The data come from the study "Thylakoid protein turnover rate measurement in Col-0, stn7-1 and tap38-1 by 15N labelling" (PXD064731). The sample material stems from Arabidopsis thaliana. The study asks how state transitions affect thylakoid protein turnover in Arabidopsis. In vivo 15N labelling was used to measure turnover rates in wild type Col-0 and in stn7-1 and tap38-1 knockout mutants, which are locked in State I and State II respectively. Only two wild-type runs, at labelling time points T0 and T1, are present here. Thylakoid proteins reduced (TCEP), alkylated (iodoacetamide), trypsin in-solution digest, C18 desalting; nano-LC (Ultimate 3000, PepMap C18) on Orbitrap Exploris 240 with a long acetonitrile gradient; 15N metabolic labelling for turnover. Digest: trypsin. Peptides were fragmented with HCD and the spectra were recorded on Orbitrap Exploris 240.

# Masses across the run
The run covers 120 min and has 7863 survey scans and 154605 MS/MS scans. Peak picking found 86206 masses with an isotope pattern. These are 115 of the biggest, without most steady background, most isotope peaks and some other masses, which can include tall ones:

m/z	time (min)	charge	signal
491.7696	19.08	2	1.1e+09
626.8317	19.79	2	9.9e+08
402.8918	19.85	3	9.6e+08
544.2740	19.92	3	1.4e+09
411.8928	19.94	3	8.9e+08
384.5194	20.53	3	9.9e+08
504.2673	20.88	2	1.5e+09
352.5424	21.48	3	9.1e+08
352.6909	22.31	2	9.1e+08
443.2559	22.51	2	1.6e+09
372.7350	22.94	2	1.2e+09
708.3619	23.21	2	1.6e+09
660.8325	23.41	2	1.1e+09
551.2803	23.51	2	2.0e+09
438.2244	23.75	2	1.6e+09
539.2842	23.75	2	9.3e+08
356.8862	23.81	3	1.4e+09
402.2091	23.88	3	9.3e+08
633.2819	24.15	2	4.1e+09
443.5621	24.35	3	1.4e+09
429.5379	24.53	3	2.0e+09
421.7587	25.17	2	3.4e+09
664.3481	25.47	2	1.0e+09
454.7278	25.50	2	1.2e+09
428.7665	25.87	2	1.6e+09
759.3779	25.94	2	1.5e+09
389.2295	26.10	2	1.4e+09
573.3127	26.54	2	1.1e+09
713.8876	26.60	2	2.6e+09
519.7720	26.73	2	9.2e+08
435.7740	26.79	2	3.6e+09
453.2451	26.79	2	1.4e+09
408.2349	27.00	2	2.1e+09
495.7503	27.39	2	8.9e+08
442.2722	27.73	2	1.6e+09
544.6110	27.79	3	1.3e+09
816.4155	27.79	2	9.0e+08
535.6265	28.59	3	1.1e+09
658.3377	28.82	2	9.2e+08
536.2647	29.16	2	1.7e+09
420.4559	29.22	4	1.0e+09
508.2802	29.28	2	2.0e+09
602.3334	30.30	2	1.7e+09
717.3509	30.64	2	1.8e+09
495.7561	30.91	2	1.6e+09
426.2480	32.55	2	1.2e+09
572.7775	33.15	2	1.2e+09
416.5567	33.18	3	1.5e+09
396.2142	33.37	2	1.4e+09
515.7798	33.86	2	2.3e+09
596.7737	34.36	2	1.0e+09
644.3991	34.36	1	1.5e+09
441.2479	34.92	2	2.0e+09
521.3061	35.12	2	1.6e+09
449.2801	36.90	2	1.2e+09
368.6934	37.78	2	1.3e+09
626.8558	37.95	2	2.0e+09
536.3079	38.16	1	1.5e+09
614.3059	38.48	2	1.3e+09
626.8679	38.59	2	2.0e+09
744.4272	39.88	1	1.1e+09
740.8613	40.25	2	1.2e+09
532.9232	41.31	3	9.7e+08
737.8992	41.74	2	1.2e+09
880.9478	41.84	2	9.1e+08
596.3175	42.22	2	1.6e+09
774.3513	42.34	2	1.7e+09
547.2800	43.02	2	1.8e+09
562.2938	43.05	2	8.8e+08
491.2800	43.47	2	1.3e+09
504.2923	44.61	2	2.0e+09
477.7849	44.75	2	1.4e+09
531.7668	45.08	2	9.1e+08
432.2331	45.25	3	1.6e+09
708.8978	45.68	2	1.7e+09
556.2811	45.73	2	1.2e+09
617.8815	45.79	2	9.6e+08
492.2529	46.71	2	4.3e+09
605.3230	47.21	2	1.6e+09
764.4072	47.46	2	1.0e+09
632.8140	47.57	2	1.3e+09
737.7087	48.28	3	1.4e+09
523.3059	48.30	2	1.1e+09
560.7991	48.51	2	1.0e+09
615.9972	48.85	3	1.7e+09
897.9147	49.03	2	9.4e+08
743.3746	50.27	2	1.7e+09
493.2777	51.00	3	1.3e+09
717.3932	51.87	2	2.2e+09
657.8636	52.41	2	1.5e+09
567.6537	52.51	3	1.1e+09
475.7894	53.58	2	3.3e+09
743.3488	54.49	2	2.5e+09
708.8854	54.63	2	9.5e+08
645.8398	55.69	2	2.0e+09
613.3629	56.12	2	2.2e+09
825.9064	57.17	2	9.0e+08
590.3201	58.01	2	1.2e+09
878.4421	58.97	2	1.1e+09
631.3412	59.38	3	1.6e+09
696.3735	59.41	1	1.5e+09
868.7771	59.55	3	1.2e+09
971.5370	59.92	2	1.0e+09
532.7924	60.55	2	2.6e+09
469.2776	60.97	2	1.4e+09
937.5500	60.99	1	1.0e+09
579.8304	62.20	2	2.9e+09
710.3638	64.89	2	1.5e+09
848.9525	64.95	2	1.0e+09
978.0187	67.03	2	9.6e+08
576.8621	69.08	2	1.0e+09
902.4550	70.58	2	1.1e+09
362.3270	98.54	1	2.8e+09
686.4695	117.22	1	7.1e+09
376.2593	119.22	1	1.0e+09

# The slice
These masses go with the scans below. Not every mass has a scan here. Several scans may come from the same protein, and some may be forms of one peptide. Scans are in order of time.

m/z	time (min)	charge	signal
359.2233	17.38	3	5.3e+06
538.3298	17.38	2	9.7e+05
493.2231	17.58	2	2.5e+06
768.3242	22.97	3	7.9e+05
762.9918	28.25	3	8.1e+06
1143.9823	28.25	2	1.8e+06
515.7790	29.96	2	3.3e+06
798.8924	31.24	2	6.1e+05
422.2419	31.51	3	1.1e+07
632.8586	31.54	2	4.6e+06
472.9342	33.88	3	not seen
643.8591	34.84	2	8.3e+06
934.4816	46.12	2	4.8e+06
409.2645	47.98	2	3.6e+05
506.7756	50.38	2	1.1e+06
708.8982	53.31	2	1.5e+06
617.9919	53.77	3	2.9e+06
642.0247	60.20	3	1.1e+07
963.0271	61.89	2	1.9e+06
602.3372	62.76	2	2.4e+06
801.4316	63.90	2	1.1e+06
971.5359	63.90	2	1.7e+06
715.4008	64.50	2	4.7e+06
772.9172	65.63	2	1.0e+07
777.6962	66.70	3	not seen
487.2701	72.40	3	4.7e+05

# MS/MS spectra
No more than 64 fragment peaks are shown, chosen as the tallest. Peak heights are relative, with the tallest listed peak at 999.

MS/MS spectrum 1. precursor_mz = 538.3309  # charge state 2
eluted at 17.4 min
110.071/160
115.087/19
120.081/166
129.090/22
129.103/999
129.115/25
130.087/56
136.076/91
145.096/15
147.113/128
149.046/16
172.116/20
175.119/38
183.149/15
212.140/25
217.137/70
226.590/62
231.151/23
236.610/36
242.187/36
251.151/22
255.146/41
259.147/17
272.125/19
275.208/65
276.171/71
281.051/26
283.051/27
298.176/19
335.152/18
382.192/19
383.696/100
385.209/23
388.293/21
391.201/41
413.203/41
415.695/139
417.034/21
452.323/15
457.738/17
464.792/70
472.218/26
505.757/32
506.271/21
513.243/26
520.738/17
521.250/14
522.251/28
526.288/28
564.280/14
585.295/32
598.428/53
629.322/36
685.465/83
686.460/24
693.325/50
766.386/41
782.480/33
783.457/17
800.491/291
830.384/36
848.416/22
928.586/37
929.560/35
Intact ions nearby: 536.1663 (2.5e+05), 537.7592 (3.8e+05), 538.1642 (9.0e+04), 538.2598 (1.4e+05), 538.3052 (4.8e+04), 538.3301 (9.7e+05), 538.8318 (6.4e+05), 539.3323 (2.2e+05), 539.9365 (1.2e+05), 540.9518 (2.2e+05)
Ion assignments: 147.113: y1+ | 275.208: y2+ | 388.293: y3+ | 598.428: y5+ | 685.465: y6+ | 800.491: y7+ | 928.586: y8+ | 464.792: y8++ | 276.171: b2+ | 391.201: b3+ | 929.560: b8+ | 129.103: y1-H2O+ | 130.087: y1-NH3+ | 782.480: y7-H2O+ | 783.457: y7-NH3+ | 259.147: b2-NH3+ | 298.176: int SPL | 413.203: int DSPL | 452.323: int PLLK | 120.081: imm(F)
Likeliest peptide: FKDSPLLKK
Estimated confidence: firm
Could also be: none
Source protein: Uncharacterized protein (At2g03420, A0A654ET57)

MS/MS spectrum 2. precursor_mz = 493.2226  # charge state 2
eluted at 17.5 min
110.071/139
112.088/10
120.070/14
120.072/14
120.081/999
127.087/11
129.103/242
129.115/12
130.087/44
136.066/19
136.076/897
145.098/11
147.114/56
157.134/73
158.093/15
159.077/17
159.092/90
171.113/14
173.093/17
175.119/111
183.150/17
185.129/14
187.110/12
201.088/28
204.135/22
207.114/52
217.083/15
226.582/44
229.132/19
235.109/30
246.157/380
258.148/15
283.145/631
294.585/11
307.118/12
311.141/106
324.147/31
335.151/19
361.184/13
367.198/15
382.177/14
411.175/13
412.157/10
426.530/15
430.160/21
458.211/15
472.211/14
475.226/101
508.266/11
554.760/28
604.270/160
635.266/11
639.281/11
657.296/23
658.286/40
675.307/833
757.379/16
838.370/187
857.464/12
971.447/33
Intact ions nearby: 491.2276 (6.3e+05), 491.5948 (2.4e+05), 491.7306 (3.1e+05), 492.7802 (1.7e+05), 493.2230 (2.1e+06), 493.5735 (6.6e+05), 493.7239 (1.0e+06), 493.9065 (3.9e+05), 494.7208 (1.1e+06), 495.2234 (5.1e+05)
Ion assignments: 175.119: y1+ | 246.157: y2+ | 361.184: y3+ | 475.226: y4+ | 604.270: y5+ | 675.307: y6+ | 838.370: y7+ | 311.141: b2+ | 382.177: b3+ | 158.093: y1-NH3+ | 229.132: y2-NH3+ | 657.296: y6-H2O+ | 658.286: y6-NH3+ | 411.175: y7-NH3++ | 283.145: a2+ | 173.093: int AE-CO | 201.088: int AE | 207.114: int YA-CO | 235.109: int YA | 430.160: int AEND | 112.088: imm(R-NH3) | 120.081: imm(F) | 129.115: imm(R) | 136.076: imm(Y)
Likeliest peptide: FYAENDAR
Estimated confidence: firm
Could also be: none
Source protein: Uncharacterized protein (At2g03420, A0A654ET57)

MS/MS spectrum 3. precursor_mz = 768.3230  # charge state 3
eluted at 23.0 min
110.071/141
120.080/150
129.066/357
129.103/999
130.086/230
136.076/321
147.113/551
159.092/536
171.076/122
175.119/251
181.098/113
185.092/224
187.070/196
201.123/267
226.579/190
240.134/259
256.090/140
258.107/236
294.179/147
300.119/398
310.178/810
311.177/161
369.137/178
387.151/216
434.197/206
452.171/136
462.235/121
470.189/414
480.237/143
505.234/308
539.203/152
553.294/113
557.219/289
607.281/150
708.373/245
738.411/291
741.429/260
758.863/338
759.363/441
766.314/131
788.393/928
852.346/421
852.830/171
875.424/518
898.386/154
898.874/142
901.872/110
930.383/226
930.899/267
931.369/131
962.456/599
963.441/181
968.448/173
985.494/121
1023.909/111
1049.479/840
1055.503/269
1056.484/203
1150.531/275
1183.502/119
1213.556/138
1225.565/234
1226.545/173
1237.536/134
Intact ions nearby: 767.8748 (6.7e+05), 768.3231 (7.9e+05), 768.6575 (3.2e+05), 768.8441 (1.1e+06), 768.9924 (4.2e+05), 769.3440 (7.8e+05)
Ion assignments: 147.113: y1+ | 1183.502: y10+ | 766.314: y13++ | 852.346: y15++ | 901.872: y16++ | 930.383: y17++ | 129.066: b2+ | 258.107: b3+ | 129.103: y1-H2O+ | 130.086: y1-NH3+ | 759.363: y6-H2O+ | 898.386: y17-CH4SO++ | 159.092: imm(W)
Likeliest peptide: GAEWGVGDC[+57.0215]STTGM[+15.9949]TDEEKEK
Estimated confidence: good
Could also be: none
Source protein: Uncharacterized protein (At2g03420, A0A654ET57)

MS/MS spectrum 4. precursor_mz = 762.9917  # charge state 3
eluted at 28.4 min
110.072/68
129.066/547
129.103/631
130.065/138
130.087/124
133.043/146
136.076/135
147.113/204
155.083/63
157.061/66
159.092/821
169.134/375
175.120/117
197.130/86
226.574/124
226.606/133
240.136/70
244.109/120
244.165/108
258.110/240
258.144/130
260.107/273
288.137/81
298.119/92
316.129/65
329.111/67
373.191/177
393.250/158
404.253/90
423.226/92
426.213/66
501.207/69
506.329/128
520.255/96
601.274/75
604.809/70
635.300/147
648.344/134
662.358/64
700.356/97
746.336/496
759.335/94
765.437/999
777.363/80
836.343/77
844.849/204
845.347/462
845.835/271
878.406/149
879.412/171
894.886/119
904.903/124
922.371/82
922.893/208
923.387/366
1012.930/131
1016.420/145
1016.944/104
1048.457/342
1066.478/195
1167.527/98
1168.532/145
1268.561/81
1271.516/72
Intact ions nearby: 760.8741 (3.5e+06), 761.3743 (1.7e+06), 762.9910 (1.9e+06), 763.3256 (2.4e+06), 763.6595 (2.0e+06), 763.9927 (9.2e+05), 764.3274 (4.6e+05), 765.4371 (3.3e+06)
Compared with scan 3, the neutral mass is about 15.99 Da lighter. Shared peaks include that scan's b2+, b3+ and y1+. Shifted by that mass, divided by the ion's charge: that scan's y10+ to 1167.527, y17++ to 922.371.
Ion assignments: 147.113: y1+ | 404.253: y3+ | 777.363: y6+ | 878.406: y7+ | 1066.478: y9+ | 1167.527: y10+ | 1268.561: y11+ | 922.371: y17++ | 129.066: b2+ | 258.110: b3+ | 501.207: b5+ | 129.103: y1-H2O+ | 130.087: y1-NH3+ | 258.144: y2-H2O+ | 1048.457: y9-H2O+ | 133.043: imm(C(cam)) | 159.092: imm(W)
Likeliest peptide: GAEWGVGDC[+57.0215]STTGMTDEEKEK
Estimated confidence: firm
Could also be: none
Source protein: Uncharacterized protein (At2g03420, A0A654ET57)

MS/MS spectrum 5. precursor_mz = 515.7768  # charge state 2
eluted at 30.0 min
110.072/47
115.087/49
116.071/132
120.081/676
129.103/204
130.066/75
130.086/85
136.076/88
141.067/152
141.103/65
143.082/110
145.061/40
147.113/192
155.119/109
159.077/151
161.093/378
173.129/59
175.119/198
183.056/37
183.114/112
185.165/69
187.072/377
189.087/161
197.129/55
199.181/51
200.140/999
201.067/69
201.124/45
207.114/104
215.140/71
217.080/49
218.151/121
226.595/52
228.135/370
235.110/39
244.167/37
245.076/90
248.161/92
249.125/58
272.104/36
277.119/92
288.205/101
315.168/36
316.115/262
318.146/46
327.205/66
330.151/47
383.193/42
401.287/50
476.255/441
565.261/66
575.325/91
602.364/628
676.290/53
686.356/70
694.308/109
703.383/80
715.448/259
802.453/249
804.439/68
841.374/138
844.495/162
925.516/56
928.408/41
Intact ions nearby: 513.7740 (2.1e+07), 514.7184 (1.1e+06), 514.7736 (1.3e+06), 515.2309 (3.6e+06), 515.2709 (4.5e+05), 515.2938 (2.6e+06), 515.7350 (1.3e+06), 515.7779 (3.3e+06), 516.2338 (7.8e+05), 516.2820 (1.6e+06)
Ion assignments: 175.119: y1+ | 288.205: y2+ | 401.287: y3+ | 602.364: y5+ | 715.448: y6+ | 844.495: y7+ | 187.072: b2+ | 316.115: b3+ | 159.077: a2+ | 315.168: int ISN
Likeliest peptide: ADEISNIIR
Estimated confidence: good
Could also be: none
Source protein: ATP synthase subunit alpha, chloroplastic (atpA, P56757)

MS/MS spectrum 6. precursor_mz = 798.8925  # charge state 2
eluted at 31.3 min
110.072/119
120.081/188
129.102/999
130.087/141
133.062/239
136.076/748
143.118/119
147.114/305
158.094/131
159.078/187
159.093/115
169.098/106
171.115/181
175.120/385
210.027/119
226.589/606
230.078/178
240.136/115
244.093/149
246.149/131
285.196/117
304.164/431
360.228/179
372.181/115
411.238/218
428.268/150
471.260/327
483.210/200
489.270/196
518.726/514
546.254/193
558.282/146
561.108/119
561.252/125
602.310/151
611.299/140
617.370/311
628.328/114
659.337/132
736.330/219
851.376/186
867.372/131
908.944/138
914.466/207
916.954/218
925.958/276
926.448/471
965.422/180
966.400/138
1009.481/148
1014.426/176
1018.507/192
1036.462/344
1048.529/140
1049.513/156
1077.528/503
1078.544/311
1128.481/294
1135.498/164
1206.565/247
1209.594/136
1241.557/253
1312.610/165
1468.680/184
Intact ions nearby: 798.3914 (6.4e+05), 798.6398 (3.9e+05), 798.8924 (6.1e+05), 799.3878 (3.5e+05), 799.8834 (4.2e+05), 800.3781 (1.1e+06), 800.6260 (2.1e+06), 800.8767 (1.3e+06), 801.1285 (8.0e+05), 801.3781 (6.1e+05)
Ion assignments: 175.120: y1+ | 304.164: y2+ | 1014.426: y8+ | 1128.481: y9+ | 1241.557: y10+ | 1468.680: y13+ | 285.196: b3+ | 158.094: y1-NH3+ | 169.098: b2-NH3+ | 120.081: imm(F)
Likeliest peptide: KGVAINFMTSEDER
Estimated confidence: firm
Could also be: none
Source protein: Eukaryotic initiation factor 4A-3 (TIF4A-3, Q9CAI7)

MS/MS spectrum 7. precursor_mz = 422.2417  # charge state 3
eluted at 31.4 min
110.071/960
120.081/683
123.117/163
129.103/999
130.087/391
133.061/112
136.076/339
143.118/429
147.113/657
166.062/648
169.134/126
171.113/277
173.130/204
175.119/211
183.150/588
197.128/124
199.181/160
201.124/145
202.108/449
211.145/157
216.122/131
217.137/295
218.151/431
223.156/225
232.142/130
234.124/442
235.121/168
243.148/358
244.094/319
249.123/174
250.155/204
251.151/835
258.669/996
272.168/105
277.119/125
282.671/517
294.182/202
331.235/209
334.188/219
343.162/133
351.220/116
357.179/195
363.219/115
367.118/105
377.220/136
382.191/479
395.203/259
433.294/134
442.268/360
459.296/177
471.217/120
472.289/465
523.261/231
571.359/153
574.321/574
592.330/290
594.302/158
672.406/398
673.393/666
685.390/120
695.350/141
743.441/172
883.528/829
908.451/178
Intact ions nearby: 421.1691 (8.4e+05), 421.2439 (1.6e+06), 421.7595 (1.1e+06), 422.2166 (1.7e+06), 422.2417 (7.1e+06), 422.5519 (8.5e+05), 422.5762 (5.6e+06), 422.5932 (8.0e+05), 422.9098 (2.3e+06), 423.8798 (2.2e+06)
Ion assignments: 147.113: y1+ | 218.151: y2+ | 331.235: y3+ | 459.296: y4+ | 574.321: y5+ | 673.393: y6+ | 883.528: y8+ | 442.268: y8++ | 382.191: b3+ | 592.330: b5+ | 129.103: y1-H2O+ | 130.087: y1-NH3+ | 201.124: y2-NH3+ | 217.137: a2+ | 343.162: int VDQ | 357.179: int DQL | 110.071: imm(H)
Likeliest peptide: MIHPIVDQLAK
Estimated confidence: firm
Could also be: none
Source protein: Thioredoxin M4, chloroplastic (At3g15360, Q9SEU6)
Apparently also in the isolation window: VATVSLPR (2+), giving 171.113: b2+ | 175.119: y1+ | 472.289: y4+ | 571.359: y5+ | 672.406: y6+ | 743.441: y7+

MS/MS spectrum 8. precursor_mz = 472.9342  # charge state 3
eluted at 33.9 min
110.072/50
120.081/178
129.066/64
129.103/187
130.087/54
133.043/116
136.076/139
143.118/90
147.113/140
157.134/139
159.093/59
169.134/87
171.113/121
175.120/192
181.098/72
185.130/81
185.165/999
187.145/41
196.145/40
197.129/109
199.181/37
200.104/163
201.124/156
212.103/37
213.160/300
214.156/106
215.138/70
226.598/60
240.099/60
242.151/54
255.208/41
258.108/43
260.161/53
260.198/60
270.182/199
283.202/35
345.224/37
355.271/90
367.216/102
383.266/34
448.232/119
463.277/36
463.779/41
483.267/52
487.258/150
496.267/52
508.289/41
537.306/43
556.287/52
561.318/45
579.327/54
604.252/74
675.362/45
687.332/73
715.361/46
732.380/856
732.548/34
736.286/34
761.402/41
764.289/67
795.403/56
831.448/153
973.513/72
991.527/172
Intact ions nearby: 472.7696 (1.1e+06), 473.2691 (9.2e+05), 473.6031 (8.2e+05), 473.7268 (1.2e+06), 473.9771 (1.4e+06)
Ion assignments: 175.120: y1+ | 345.224: y3+ | 508.289: y4+ | 579.327: y5+ | 795.403: y7+ | 991.527: y9+ | 496.267: y9++ | 185.130: b2+ | 973.513: y9-H2O+ | 487.258: y9-H2O++ | 157.134: a2+ | 136.076: imm(Y)
Likeliest peptide: IAQIPVSEAYLGR
Estimated confidence: firm
Could also be: none
Source protein: ATP synthase subunit alpha, chloroplastic (atpA, P56757)
Apparently also in the isolation window: LVGNISWR (2+), giving 213.160: b2+ | 270.182: b3+ | 448.232: y3+ | 561.318: y4+ | 675.362: y5+ | 732.380: y6+ | 831.448: y7+

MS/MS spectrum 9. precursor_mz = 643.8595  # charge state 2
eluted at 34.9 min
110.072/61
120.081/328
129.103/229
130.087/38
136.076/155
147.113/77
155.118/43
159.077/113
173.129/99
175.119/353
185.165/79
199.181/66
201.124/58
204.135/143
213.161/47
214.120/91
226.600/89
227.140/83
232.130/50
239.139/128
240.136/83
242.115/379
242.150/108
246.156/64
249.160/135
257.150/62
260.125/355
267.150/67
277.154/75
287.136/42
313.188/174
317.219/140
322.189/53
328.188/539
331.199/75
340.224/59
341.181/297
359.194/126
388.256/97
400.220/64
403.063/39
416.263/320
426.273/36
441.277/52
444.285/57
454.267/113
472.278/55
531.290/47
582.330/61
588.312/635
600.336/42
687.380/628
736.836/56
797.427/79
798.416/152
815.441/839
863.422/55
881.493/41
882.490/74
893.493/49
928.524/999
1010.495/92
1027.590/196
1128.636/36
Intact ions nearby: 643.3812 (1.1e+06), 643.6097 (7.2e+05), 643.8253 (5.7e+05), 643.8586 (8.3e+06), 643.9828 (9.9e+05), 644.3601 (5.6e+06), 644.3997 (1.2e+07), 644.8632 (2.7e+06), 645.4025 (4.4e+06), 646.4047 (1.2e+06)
Ion assignments: 175.119: y1+ | 246.156: y2+ | 416.263: y4+ | 531.290: y5+ | 588.312: y6+ | 687.380: y7+ | 815.441: y8+ | 928.524: y9+ | 1027.590: y10+ | 1128.636: y11+ | 159.077: b2+ | 260.125: b3+ | 359.194: b4+ | 472.278: b5+ | 600.336: b6+ | 797.427: y8-H2O+ | 798.416: y8-NH3+ | 242.115: b3-H2O+ | 341.181: b4-H2O+ | 454.267: b5-H2O+ | 582.330: b6-H2O+ | 232.130: a3+ | 331.199: a4+ | 444.285: a5+ | 173.129: int TV-CO | 185.165: int VL-CO | 201.124: int TV | 213.161: int VL | 242.150: int LQ
Likeliest peptide: TGTVLQVGDGIAR
Estimated confidence: firm
Could also be: none
Source protein: ATP synthase subunit alpha, chloroplastic (atpA, P56757)

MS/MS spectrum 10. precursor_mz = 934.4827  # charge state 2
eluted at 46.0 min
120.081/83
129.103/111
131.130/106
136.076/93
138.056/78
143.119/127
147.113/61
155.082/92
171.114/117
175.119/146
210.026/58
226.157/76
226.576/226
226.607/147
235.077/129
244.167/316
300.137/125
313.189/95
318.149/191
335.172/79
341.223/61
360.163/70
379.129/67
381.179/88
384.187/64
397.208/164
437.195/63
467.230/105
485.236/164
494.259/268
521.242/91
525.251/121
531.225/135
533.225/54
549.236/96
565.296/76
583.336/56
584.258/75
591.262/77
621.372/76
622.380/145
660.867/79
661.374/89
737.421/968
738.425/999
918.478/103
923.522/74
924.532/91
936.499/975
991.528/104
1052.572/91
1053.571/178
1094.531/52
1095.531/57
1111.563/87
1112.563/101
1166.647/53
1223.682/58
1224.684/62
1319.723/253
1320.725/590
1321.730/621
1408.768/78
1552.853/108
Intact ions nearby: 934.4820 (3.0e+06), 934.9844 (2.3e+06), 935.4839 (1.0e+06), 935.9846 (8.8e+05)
Ion assignments: 147.113: y1+ | 244.167: y2+ | 737.421: y7+ | 923.522: y9+ | 1052.572: y10+ | 1319.723: y13+ | 171.114: b2+ | 318.149: b3+ | 549.236: b6+ | 129.103: y1-H2O+ | 226.157: y2-H2O+ | 300.137: b3-H2O+ | 485.236: b6-CH4SO+ | 531.225: b6-H2O+ | 143.119: a2+ | 521.242: a6+ | 379.129: int M[+15.9949]SGS | 381.179: int PGPE | 397.208: int PGIE | 494.259: int PGPEL
Likeliest peptide: GLM[+15.9949]SGSPGIESVPGPELPK
Estimated confidence: firm
Could also be: none
Source protein: Uncharacterized protein (At2g03420, A0A654ET57)

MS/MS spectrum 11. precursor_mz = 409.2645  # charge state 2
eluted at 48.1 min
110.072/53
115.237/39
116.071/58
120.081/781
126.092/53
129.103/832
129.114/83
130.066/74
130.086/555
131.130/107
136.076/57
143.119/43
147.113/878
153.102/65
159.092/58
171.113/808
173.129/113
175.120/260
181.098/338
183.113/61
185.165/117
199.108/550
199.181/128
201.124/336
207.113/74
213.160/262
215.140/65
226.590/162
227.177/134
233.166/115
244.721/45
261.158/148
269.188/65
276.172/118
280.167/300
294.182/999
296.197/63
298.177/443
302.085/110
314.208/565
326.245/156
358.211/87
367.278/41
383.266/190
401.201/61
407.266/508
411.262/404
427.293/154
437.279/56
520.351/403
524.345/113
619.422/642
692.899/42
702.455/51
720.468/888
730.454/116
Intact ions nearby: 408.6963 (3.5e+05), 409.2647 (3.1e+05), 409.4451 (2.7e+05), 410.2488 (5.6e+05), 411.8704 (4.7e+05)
Ion assignments: 147.113: y1+ | 294.182: y2+ | 407.266: y3+ | 520.351: y4+ | 619.422: y5+ | 720.468: y6+ | 199.108: b2+ | 298.177: b3+ | 411.262: b4+ | 524.345: b5+ | 129.103: y1-H2O+ | 130.086: y1-NH3+ | 276.172: y2-H2O+ | 702.455: y6-H2O+ | 181.098: b2-H2O+ | 280.167: b3-H2O+ | 171.113: a2+ | 383.266: a4+ | 173.129: int TV-CO | 183.113: int TV-H2O | 185.165: int VI-CO | 199.181: int II-CO | 201.124: int TV | 213.160: int VI | 227.177: int II | 233.166: int IF-CO | 261.158: int IF | 296.197: int TVI-H2O | 314.208: int TVI | 326.245: int VII | 427.293: int TVII | 120.081: imm(F)
Likeliest peptide: PTVIIFK
Estimated confidence: firm
Could also be: none
Source protein: Thioredoxin M4, chloroplastic (At3g15360, Q9SEU6)

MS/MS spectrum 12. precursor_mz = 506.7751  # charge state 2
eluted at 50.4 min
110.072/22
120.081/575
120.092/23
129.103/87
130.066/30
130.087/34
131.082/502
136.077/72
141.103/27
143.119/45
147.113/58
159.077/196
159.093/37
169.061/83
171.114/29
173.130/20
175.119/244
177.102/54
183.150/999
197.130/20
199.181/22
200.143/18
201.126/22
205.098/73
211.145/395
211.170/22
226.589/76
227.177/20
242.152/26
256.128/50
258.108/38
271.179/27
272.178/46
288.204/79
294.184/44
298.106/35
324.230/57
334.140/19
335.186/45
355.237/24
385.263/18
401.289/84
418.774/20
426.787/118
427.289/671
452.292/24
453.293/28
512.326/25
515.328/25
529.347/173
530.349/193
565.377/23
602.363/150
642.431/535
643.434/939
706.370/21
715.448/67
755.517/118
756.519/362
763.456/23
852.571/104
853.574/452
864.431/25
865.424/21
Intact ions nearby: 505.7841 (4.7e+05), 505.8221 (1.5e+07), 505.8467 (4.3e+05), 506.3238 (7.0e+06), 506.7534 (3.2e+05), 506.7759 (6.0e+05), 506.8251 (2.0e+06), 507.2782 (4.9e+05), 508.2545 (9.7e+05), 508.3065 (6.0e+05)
Ion assignments: 175.119: y1+ | 288.204: y2+ | 401.289: y3+ | 515.328: y4+ | 602.363: y5+ | 715.448: y6+ | 169.061: b2+ | 298.106: b3+ | 271.179: y2-NH3+
Likeliest peptide: AD[-18.0106]EISNIIR
Estimated confidence: tentative
Could also be: none
Source protein: ATP synthase subunit alpha, chloroplastic (atpA, P56757), if the peptide is right

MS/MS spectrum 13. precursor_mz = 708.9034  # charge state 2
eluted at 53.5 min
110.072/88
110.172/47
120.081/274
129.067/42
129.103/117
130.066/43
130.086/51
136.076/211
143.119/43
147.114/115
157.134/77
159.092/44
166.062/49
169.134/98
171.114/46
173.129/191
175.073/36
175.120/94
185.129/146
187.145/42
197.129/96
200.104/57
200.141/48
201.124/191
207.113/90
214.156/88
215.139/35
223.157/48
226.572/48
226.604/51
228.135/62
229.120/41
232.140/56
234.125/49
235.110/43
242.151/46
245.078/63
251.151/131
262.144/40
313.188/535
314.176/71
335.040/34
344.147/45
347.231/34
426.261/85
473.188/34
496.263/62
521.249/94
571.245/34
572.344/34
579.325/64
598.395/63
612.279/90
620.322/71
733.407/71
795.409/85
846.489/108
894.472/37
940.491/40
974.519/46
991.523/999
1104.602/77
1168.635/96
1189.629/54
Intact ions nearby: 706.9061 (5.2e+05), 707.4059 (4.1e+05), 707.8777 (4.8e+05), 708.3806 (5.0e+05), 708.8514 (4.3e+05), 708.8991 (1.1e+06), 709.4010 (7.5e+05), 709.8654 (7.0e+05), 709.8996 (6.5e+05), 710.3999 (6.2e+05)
The same neutral mass as scan 8, at another charge, but 20 min later. Shared peaks include scan 8's b2+, y1+, y5+, y7+, y9+ and y9++.
Ion assignments: 175.120: y1+ | 232.140: y2+ | 579.325: y5+ | 795.409: y7+ | 894.472: y8+ | 991.523: y9+ | 496.263: y9++ | 1104.602: y10+ | 185.129: b2+ | 313.188: b3+ | 1168.635: b11-NH3+ | 157.134: a2+ | 143.119: int LG-CO | 169.134: int PV-CO | 171.114: int LG | 197.129: int PV | 200.104: int AQ | 207.113: int AY-CO | 214.156: int QI-CO | 235.110: int AY | 242.151: int QI | 136.076: imm(Y)
Likeliest peptide: IAQIPVSEAYLGR
Estimated confidence: firm
Could also be: none
Source protein: ATP synthase subunit alpha, chloroplastic (atpA, P56757)

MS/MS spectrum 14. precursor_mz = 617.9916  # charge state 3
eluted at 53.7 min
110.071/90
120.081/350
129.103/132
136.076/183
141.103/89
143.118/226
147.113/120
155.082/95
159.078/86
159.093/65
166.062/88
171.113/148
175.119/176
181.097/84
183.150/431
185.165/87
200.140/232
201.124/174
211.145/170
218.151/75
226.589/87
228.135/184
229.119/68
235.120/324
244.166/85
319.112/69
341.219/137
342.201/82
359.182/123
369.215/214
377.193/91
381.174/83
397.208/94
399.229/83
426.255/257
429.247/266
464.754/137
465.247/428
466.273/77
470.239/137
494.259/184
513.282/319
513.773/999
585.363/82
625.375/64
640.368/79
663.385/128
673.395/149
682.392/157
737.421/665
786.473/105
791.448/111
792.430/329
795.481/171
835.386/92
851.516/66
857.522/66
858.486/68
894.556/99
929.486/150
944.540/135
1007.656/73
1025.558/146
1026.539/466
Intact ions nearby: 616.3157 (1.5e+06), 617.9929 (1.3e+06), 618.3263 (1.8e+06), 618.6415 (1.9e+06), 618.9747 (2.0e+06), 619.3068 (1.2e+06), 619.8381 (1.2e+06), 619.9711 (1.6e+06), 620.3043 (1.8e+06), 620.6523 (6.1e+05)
Relative to scan 10, the neutral mass is about 16.00 Da lighter. Shared peaks include that scan's b2+, y1+, y2+ and y7+.
Ion assignments: 147.113: y1+ | 244.166: y2+ | 640.368: y6+ | 737.421: y7+ | 369.215: y7++ | 171.113: b2+ | 129.103: y1-H2O+ | 143.118: a2+
Likeliest peptide: GLMSGSPGIESVPGPELPK
Estimated confidence: fair
Could also be: none
Source protein: Uncharacterized protein (At2g03420, A0A654ET57), if the peptide is right

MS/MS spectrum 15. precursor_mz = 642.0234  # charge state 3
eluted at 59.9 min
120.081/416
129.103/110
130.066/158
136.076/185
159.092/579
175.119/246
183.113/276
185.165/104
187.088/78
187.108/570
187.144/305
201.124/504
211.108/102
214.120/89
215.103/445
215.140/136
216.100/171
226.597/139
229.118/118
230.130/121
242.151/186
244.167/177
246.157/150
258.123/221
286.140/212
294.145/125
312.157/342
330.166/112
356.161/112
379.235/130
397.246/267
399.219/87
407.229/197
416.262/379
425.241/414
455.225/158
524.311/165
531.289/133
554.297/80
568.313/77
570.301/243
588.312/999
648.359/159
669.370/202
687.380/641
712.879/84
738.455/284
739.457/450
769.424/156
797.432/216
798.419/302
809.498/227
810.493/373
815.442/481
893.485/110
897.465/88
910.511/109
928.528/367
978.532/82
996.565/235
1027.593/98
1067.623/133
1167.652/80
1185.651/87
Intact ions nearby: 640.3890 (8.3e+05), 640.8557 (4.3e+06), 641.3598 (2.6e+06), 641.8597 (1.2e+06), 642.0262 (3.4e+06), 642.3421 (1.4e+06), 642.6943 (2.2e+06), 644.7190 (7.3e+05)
Against scan 9, the neutral mass is about 637.34 Da heavier. The peaks in common include scan 9's y2+, y4+, y5+, y6+, y7+, y8+, y9+ and y10+. Shifted by that mass: scan 9's b3+ to 897.465 (b9+ here).
Ion assignments: 175.119: y1+ | 246.157: y2+ | 416.262: y4+ | 531.289: y5+ | 588.312: y6+ | 687.380: y7+ | 815.442: y8+ | 928.528: y9+ | 1027.593: y10+ | 1185.651: y12+ | 229.118: b2+ | 312.157: b3+ | 425.241: b4+ | 524.311: b5+ | 897.465: b9+ | 570.301: y6-H2O+ | 669.370: y7-H2O+ | 797.432: y8-H2O+ | 798.419: y8-NH3+ | 399.219: y8-H2O++ | 910.511: y9-H2O+ | 1167.652: y12-H2O+ | 211.108: b2-H2O+ | 294.145: b3-H2O+ | 407.229: b4-H2O+ | 978.532: b10-H2O+ | 201.124: a2+ | 397.246: a4+ | 183.113: int VT[-18.0106] | 214.120: int VN | 216.100: int NT | 242.151: int LQ | 286.140: int DGI
Likeliest peptide: EVT[-18.0106]IVNTGTVLQVGDGIAR
Estimated confidence: tentative
Could also be: E[-18.0106]VTIVNTGTVLQVGDGIAR - speculative; EVTIVNTGT[-18.0106]VLQVGDGIAR - speculative; EVTIVNT[-18.0106]GTVLQVGDGIAR - speculative
Localization is not certain.
Source protein: ATP synthase subunit alpha, chloroplastic (atpA, P56757)

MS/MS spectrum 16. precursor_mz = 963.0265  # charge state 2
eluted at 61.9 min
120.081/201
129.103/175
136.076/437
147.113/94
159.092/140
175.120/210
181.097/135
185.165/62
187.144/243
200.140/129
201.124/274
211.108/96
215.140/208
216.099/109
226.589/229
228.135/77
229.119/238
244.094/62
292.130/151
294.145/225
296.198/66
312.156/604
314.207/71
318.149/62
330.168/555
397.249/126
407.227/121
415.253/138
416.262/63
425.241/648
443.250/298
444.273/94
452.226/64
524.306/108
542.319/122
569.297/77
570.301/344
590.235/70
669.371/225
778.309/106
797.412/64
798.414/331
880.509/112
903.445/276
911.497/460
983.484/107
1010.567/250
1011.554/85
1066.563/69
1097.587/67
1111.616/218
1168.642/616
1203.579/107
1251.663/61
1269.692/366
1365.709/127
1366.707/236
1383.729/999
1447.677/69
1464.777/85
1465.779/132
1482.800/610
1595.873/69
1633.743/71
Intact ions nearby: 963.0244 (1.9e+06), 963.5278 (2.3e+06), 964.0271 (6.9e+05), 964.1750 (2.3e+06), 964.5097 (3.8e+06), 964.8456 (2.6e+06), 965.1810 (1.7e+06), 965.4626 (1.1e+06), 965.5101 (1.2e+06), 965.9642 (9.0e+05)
Ion assignments: 175.120: y1+ | 416.262: y4+ | 798.414: y8+ | 911.497: y9+ | 1010.567: y10+ | 1111.616: y11+ | 1168.642: y12+ | 1269.692: y13+ | 1383.729: y14+ | 1482.800: y15+ | 1595.873: y16+ | 229.119: b2+ | 330.168: b3+ | 443.250: b4+ | 542.319: b5+ | 570.301: y6-H2O+ | 669.371: y7-H2O+ | 1251.663: y13-H2O+ | 1365.709: y14-H2O+ | 1366.707: y14-NH3+ | 1464.777: y15-H2O+ | 1465.779: y15-NH3+ | 211.108: b2-H2O+ | 312.156: b3-H2O+ | 425.241: b4-H2O+ | 524.306: b5-H2O+ | 797.412: b8-NH3+ | 201.124: a2+ | 187.144: int TI-CO | 215.140: int TI | 216.099: int NT | 296.198: int VTI-H2O | 314.207: int VTI
Likeliest peptide: EVTIVNTGTVLQ[-17.0265]VGDGIAR
Estimated confidence: fair
Could also be: none
Source protein: ATP synthase subunit alpha, chloroplastic (atpA, P56757), if the peptide is right

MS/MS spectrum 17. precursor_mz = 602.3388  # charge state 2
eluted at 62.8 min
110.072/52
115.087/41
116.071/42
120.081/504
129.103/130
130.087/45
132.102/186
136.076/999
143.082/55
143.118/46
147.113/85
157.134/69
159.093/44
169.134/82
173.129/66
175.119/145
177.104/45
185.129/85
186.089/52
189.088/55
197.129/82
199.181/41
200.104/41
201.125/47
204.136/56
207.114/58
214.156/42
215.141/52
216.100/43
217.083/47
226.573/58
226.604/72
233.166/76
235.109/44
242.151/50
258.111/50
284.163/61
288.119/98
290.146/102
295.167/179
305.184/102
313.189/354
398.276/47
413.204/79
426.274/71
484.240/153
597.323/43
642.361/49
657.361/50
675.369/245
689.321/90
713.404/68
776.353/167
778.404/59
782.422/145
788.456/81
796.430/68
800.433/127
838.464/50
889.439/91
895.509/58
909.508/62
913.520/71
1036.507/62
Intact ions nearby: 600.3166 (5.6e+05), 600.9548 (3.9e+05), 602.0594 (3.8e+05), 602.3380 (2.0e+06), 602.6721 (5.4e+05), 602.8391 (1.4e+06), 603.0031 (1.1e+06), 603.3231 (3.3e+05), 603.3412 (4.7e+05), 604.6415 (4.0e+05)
Against scan 8, the neutral mass is about 213.12 Da lighter. Shared peaks include scan 8's b2+. Shifted by that mass: scan 8's y3+ to 132.102 (y1+ here), y4+ to 295.167 (y2+ here), y9+ to 778.404 (y7+ here).
Ion assignments: 132.102: y1+ | 295.167: y2+ | 778.404: y7+ | 185.129: b2+ | 313.189: b3+ | 426.274: b4+ | 838.464: b8+ | 909.508: b9+ | 157.134: a2+ | 398.276: a4+ | 284.163: int PVS | 288.119: int SEA | 413.204: int PVSE | 484.240: int PVSEA | 136.076: imm(Y)
Likeliest peptide: IAQIPVSEAYL
Estimated confidence: firm
Could also be: none
Source protein: ATP synthase subunit alpha, chloroplastic (atpA, P56757)

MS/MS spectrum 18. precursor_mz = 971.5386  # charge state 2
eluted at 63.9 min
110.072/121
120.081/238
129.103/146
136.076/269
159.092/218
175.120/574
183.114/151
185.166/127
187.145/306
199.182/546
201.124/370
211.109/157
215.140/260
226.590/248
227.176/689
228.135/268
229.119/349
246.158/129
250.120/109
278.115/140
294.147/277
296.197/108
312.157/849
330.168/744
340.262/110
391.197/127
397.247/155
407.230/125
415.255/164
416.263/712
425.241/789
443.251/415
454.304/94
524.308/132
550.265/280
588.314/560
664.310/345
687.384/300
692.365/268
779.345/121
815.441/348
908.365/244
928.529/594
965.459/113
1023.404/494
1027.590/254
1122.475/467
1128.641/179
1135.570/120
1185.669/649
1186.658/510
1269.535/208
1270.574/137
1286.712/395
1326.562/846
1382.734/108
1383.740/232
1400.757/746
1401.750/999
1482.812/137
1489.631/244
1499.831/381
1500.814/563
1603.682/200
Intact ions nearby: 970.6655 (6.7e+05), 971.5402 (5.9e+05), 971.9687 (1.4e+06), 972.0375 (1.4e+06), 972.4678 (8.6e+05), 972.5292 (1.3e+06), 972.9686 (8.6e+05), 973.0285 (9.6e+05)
Relative to scan 9, this peptide measures about 655.36 Da heavier. Shared peaks include scan 9's y2+, y4+, y6+, y7+, y8+, y9+, y10+ and y11+.
Ion assignments: 175.120: y1+ | 246.158: y2+ | 416.263: y4+ | 588.314: y6+ | 687.384: y7+ | 815.441: y8+ | 928.529: y9+ | 1027.590: y10+ | 1128.641: y11+ | 1185.669: y12+ | 1286.712: y13+ | 1400.757: y14+ | 1499.831: y15+ | 229.119: b2+ | 330.168: b3+ | 443.251: b4+ | 1382.734: y14-H2O+ | 1383.740: y14-NH3+ | 692.365: y14-NH3++ | 1482.812: y15-NH3+ | 211.109: b2-H2O+ | 312.157: b3-H2O+ | 425.241: b4-H2O+ | 524.308: b5-H2O+ | 201.124: a2+ | 415.255: a4+ | 187.145: int TI-CO | 215.140: int TI | 228.135: int QV | 1401.750: y14+ 13C
Likeliest peptide: EVTIVNTGTVLQVGDGIAR
Estimated confidence: firm
Could also be: none
Source protein: ATP synthase subunit alpha, chloroplastic (atpA, P56757)
Apparently also in the isolation window: LLLNYGFVDEDNPYDR (2+), giving 227.176: b2+ | 340.262: b3+ | 454.304: b4+ | 550.265: y4+ | 664.310: y5+ | 1023.404: y8+ | 1122.475: y9+ | 1326.562: y11+ | 1489.631: y12+ | 1603.682: y13+

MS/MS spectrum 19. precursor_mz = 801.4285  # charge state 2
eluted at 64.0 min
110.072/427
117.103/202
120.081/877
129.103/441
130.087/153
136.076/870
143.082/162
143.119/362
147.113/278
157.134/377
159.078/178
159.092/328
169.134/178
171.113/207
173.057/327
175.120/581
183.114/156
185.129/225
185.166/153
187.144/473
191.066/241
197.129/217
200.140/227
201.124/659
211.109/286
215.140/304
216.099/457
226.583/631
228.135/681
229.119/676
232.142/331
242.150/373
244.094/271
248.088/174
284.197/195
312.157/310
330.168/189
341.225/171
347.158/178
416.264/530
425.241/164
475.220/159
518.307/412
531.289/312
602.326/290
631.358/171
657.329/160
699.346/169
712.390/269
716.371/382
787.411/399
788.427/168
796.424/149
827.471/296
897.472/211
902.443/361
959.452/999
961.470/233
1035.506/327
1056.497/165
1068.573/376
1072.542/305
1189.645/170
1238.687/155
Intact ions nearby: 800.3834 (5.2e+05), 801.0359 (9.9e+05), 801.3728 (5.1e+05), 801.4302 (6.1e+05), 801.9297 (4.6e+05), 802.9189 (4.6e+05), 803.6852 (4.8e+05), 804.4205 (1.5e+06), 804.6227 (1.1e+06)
Against scan 18, the neutral mass is about 340.22 Da lighter. Recurring here: that scan's b2+ and b3+. Shifted by that mass: that scan's y6+ to 248.088 (y3+ here), y7+ to 347.158 (y4+ here), y8+ to 475.220 (y5+ here), y11+ to 788.427 (y8+ here).
Ion assignments: 191.066: y2+ | 248.088: y3+ | 347.158: y4+ | 475.220: y5+ | 788.427: y8+ | 229.119: b2+ | 330.168: b3+ | 173.057: y2-H2O+ | 211.109: b2-H2O+ | 312.157: b3-H2O+ | 425.241: b4-H2O+ | 796.424: b8-H2O+ | 897.472: b9-H2O+ | 1238.687: b12-NH3+ | 201.124: a2+
Likeliest peptide: EVTIVNTGTVLQVGDG
Estimated confidence: good
Could also be: none
Source protein: ATP synthase subunit alpha, chloroplastic (atpA, P56757)

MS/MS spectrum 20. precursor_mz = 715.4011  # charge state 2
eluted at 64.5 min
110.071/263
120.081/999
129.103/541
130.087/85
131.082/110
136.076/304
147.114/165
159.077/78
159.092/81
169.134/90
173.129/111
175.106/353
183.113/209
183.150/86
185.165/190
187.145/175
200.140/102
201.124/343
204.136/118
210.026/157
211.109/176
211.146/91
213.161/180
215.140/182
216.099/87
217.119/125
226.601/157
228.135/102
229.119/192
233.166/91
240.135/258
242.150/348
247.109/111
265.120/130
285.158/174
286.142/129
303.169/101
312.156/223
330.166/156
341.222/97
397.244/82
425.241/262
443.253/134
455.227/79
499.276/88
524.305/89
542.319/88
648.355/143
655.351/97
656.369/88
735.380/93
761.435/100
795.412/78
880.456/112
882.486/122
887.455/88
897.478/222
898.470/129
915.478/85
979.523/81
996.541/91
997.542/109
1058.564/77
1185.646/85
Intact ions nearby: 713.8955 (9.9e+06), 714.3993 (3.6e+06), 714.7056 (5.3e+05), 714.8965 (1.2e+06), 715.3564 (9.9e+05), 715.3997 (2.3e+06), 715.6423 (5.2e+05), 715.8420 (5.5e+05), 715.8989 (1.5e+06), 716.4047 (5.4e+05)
Relative to scan 19, the neutral mass is about 172.05 Da lighter. Shared peaks include that scan's b2+ and b3+. Moved by the same mass: that scan's y4+ to 175.106 (y2+ here), y5+ to 303.169 (y3+ here).
Ion assignments: 175.106: y2+ | 303.169: y3+ | 229.119: b2+ | 330.166: b3+ | 443.253: b4+ | 542.319: b5+ | 656.369: b6+ | 915.478: b9+ | 285.158: y3-H2O+ | 286.142: y3-NH3+ | 211.109: b2-H2O+ | 312.156: b3-H2O+ | 425.241: b4-H2O+ | 524.305: b5-H2O+ | 897.478: b9-H2O+ | 996.541: b10-H2O+ | 201.124: a2+ | 997.542: b10-H2O+ 13C
Likeliest peptide: EVTIVNTGTVLQVG
Estimated confidence: firm
Could also be: none
Source protein: ATP synthase subunit alpha, chloroplastic (atpA, P56757)

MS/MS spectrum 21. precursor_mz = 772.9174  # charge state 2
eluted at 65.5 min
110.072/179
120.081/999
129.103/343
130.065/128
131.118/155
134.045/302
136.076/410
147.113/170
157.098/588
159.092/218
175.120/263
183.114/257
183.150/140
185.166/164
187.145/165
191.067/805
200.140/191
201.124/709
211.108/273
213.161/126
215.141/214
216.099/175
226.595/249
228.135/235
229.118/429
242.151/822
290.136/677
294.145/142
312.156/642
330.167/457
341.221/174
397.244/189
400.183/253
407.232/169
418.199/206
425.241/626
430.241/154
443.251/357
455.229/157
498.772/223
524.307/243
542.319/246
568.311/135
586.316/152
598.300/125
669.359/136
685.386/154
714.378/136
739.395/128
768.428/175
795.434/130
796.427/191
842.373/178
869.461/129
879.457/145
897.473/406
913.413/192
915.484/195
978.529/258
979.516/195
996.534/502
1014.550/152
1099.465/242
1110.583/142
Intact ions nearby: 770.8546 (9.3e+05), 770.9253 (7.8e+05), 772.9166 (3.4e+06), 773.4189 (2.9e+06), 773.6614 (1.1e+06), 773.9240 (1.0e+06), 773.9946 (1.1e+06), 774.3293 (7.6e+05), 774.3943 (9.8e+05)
Against scan 19, this peptide measures about 57.02 Da lighter. The peaks in common include that scan's b2+ and b3+. Shifted by that mass: scan 19's y2+ to 134.045 (y1+ here), y3+ to 191.067 (y2+ here), y4+ to 290.136 (y3+ here), y5+ to 418.199 (y4+ here).
Ion assignments: 134.045: y1+ | 191.067: y2+ | 290.136: y3+ | 418.199: y4+ | 229.118: b2+ | 330.167: b3+ | 443.251: b4+ | 542.319: b5+ | 915.484: b9+ | 1014.550: b10+ | 400.183: y4-H2O+ | 211.108: b2-H2O+ | 312.156: b3-H2O+ | 425.241: b4-H2O+ | 524.307: b5-H2O+ | 739.395: b7-H2O+ | 796.427: b8-H2O+ | 897.473: b9-H2O+ | 996.534: b10-H2O+ | 201.124: a2+ | 129.103: int VG-CO | 157.098: int VG | 185.166: int IV-CO | 187.145: int TI-CO | 200.140: int QV-CO | 213.161: int IV | 215.141: int TI | 216.099: int NT | 228.135: int QV | 242.151: int LQ | 341.221: int VLQ
Likeliest peptide: EVTIVNTGTVLQVGD
Estimated confidence: firm
Could also be: none
Source protein: ATP synthase subunit alpha, chloroplastic (atpA, P56757)

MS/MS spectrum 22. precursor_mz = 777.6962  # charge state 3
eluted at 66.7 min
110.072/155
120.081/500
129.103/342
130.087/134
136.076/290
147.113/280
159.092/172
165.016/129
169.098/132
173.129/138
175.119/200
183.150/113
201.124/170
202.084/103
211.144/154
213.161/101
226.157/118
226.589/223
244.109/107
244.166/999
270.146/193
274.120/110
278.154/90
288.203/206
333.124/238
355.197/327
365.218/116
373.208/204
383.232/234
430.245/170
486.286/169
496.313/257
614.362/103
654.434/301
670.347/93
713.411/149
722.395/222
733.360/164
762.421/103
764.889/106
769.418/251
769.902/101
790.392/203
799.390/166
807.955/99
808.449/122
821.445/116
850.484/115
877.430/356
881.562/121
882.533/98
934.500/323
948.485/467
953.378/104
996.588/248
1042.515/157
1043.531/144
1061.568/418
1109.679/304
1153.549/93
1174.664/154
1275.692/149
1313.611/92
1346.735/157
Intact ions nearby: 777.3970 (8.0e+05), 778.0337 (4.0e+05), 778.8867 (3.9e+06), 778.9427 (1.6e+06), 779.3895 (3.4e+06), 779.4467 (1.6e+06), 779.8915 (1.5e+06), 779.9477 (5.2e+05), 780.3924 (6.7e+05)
Ion assignments: 175.119: y1+ | 733.360: y6+ | 129.103: a2+ | 120.081: imm(F)
Likeliest peptide: GVAINFM[+15.9949]TSEDERMMADIQR via the M+1 peak
Estimated confidence: speculative
Could also be: GVAINFMTSEDERM[+15.9949]MADIQR via the M+1 peak - speculative
Localization is not certain.
Source protein: Eukaryotic initiation factor 4A-3 (TIF4A-3, Q9CAI7), if the peptide is right

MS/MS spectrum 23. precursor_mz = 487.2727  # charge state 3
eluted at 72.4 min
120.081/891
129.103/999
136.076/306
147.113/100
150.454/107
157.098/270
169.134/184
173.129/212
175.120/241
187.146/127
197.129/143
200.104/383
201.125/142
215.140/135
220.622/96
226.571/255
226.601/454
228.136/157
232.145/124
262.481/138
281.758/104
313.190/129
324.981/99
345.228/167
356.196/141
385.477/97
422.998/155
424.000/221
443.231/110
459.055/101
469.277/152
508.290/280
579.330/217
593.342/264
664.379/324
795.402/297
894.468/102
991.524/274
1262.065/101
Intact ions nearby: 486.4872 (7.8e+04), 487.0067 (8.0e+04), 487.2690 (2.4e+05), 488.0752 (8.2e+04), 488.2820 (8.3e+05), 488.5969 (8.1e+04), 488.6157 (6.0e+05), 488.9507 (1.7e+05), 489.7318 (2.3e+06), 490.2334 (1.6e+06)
Compared with scan 13, this peptide measures about 43.00 Da heavier. Shared peaks include scan 13's y1+, y2+, y5+, y7+, y8+ and y9+. Shifted by that mass: scan 13's b2+ to 228.136, b3+ to 356.196.
Ion assignments: 175.120: y1+ | 232.145: y2+ | 345.228: y3+ | 508.290: y4+ | 579.330: y5+ | 795.402: y7+ | 894.468: y8+ | 991.524: y9+ | 157.098: b1+ | 228.136: b2+ | 356.196: b3+ | 469.277: b4+ | 129.103: a1+ | 169.134: int PV-CO | 197.129: int PV | 200.104: int AQ | 313.190: int AQI | 136.076: imm(Y)
Likeliest peptide: [+43.0058]-IAQIPVSEAYLGR
Estimated confidence: good
Could also be: none
Source protein: ATP synthase subunit alpha, chloroplastic (atpA, P56757)

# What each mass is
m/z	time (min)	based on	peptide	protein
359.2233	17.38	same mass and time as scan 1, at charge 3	FKDSPLLKK	Uncharacterized protein (A0A654ET57)
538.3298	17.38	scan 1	FKDSPLLKK	Uncharacterized protein (A0A654ET57)
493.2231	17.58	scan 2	FYAENDAR	Uncharacterized protein (A0A654ET57)
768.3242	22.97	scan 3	GAEWGVGDC[+57.0215]STTGM[+15.9949]TDEEKEK	Uncharacterized protein (A0A654ET57)
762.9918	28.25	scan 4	GAEWGVGDC[+57.0215]STTGMTDEEKEK	Uncharacterized protein (A0A654ET57)
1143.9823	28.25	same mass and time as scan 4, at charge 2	GAEWGVGDC[+57.0215]STTGMTDEEKEK	Uncharacterized protein (A0A654ET57)
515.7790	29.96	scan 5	ADEISNIIR	atpA
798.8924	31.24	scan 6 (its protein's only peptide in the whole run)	KGVAINFMTSEDER	TIF4A-3 (rests on one peptide)
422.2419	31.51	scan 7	MIHPIVDQLAK	At3g15360
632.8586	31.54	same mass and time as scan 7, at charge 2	MIHPIVDQLAK	At3g15360
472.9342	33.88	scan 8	IAQIPVSEAYLGR	atpA
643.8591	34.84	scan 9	TGTVLQVGDGIAR	atpA
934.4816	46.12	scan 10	GLM[+15.9949]SGSPGIESVPGPELPK	Uncharacterized protein (A0A654ET57)
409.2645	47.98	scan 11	PTVIIFK	At3g15360
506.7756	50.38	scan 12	AD[-18.0106]EISNIIR (only a guess)	atpA, if the peptide is right
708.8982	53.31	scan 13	IAQIPVSEAYLGR	atpA
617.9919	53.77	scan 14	GLMSGSPGIESVPGPELPK (uncertain)	Uncharacterized protein (A0A654ET57), if the peptide is right
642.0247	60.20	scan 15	EVT[-18.0106]IVNTGTVLQVGDGIAR (site uncertain)	atpA
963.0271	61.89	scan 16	EVTIVNTGTVLQ[-17.0265]VGDGIAR (uncertain)	atpA, if the peptide is right
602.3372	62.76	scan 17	IAQIPVSEAYL	atpA
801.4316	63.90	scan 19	EVTIVNTGTVLQVGDG	atpA
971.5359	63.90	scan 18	EVTIVNTGTVLQVGDGIAR	atpA
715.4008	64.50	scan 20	EVTIVNTGTVLQVG	atpA
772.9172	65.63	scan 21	EVTIVNTGTVLQVGD	atpA
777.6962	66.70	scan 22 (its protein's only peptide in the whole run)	GVAINFM[+15.9949]TSEDERMMADIQR via the M+1 peak (only a guess)	TIF4A-3, if the peptide is right (rests on one peptide)
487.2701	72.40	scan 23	[+43.0058]-IAQIPVSEAYLGR	atpA

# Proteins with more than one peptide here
- Scans 1, 2, 3, 4 and 10: 4 peptides of Uncharacterized protein (At2g03420, A0A654ET57). These scans cover residues 66-84, 98-114 and 138-158 of its 170 residues. Scan 14 may belong here too.
- Scans 5, 8, 9, 13, 15, 17, 18, 19, 20, 21 and 23: 8 peptides of ATP synthase subunit alpha, chloroplastic (atpA, P56757). These scans cover residues 6-14, 23-41 and 95-107 of its 507 residues. Scans 12 and 16 may belong here too.
- Scans 7 and 11: 2 peptides of Thioredoxin M4, chloroplastic (At3g15360, Q9SEU6). These scans cover residues 121-131 and 160-166 of its 193 residues.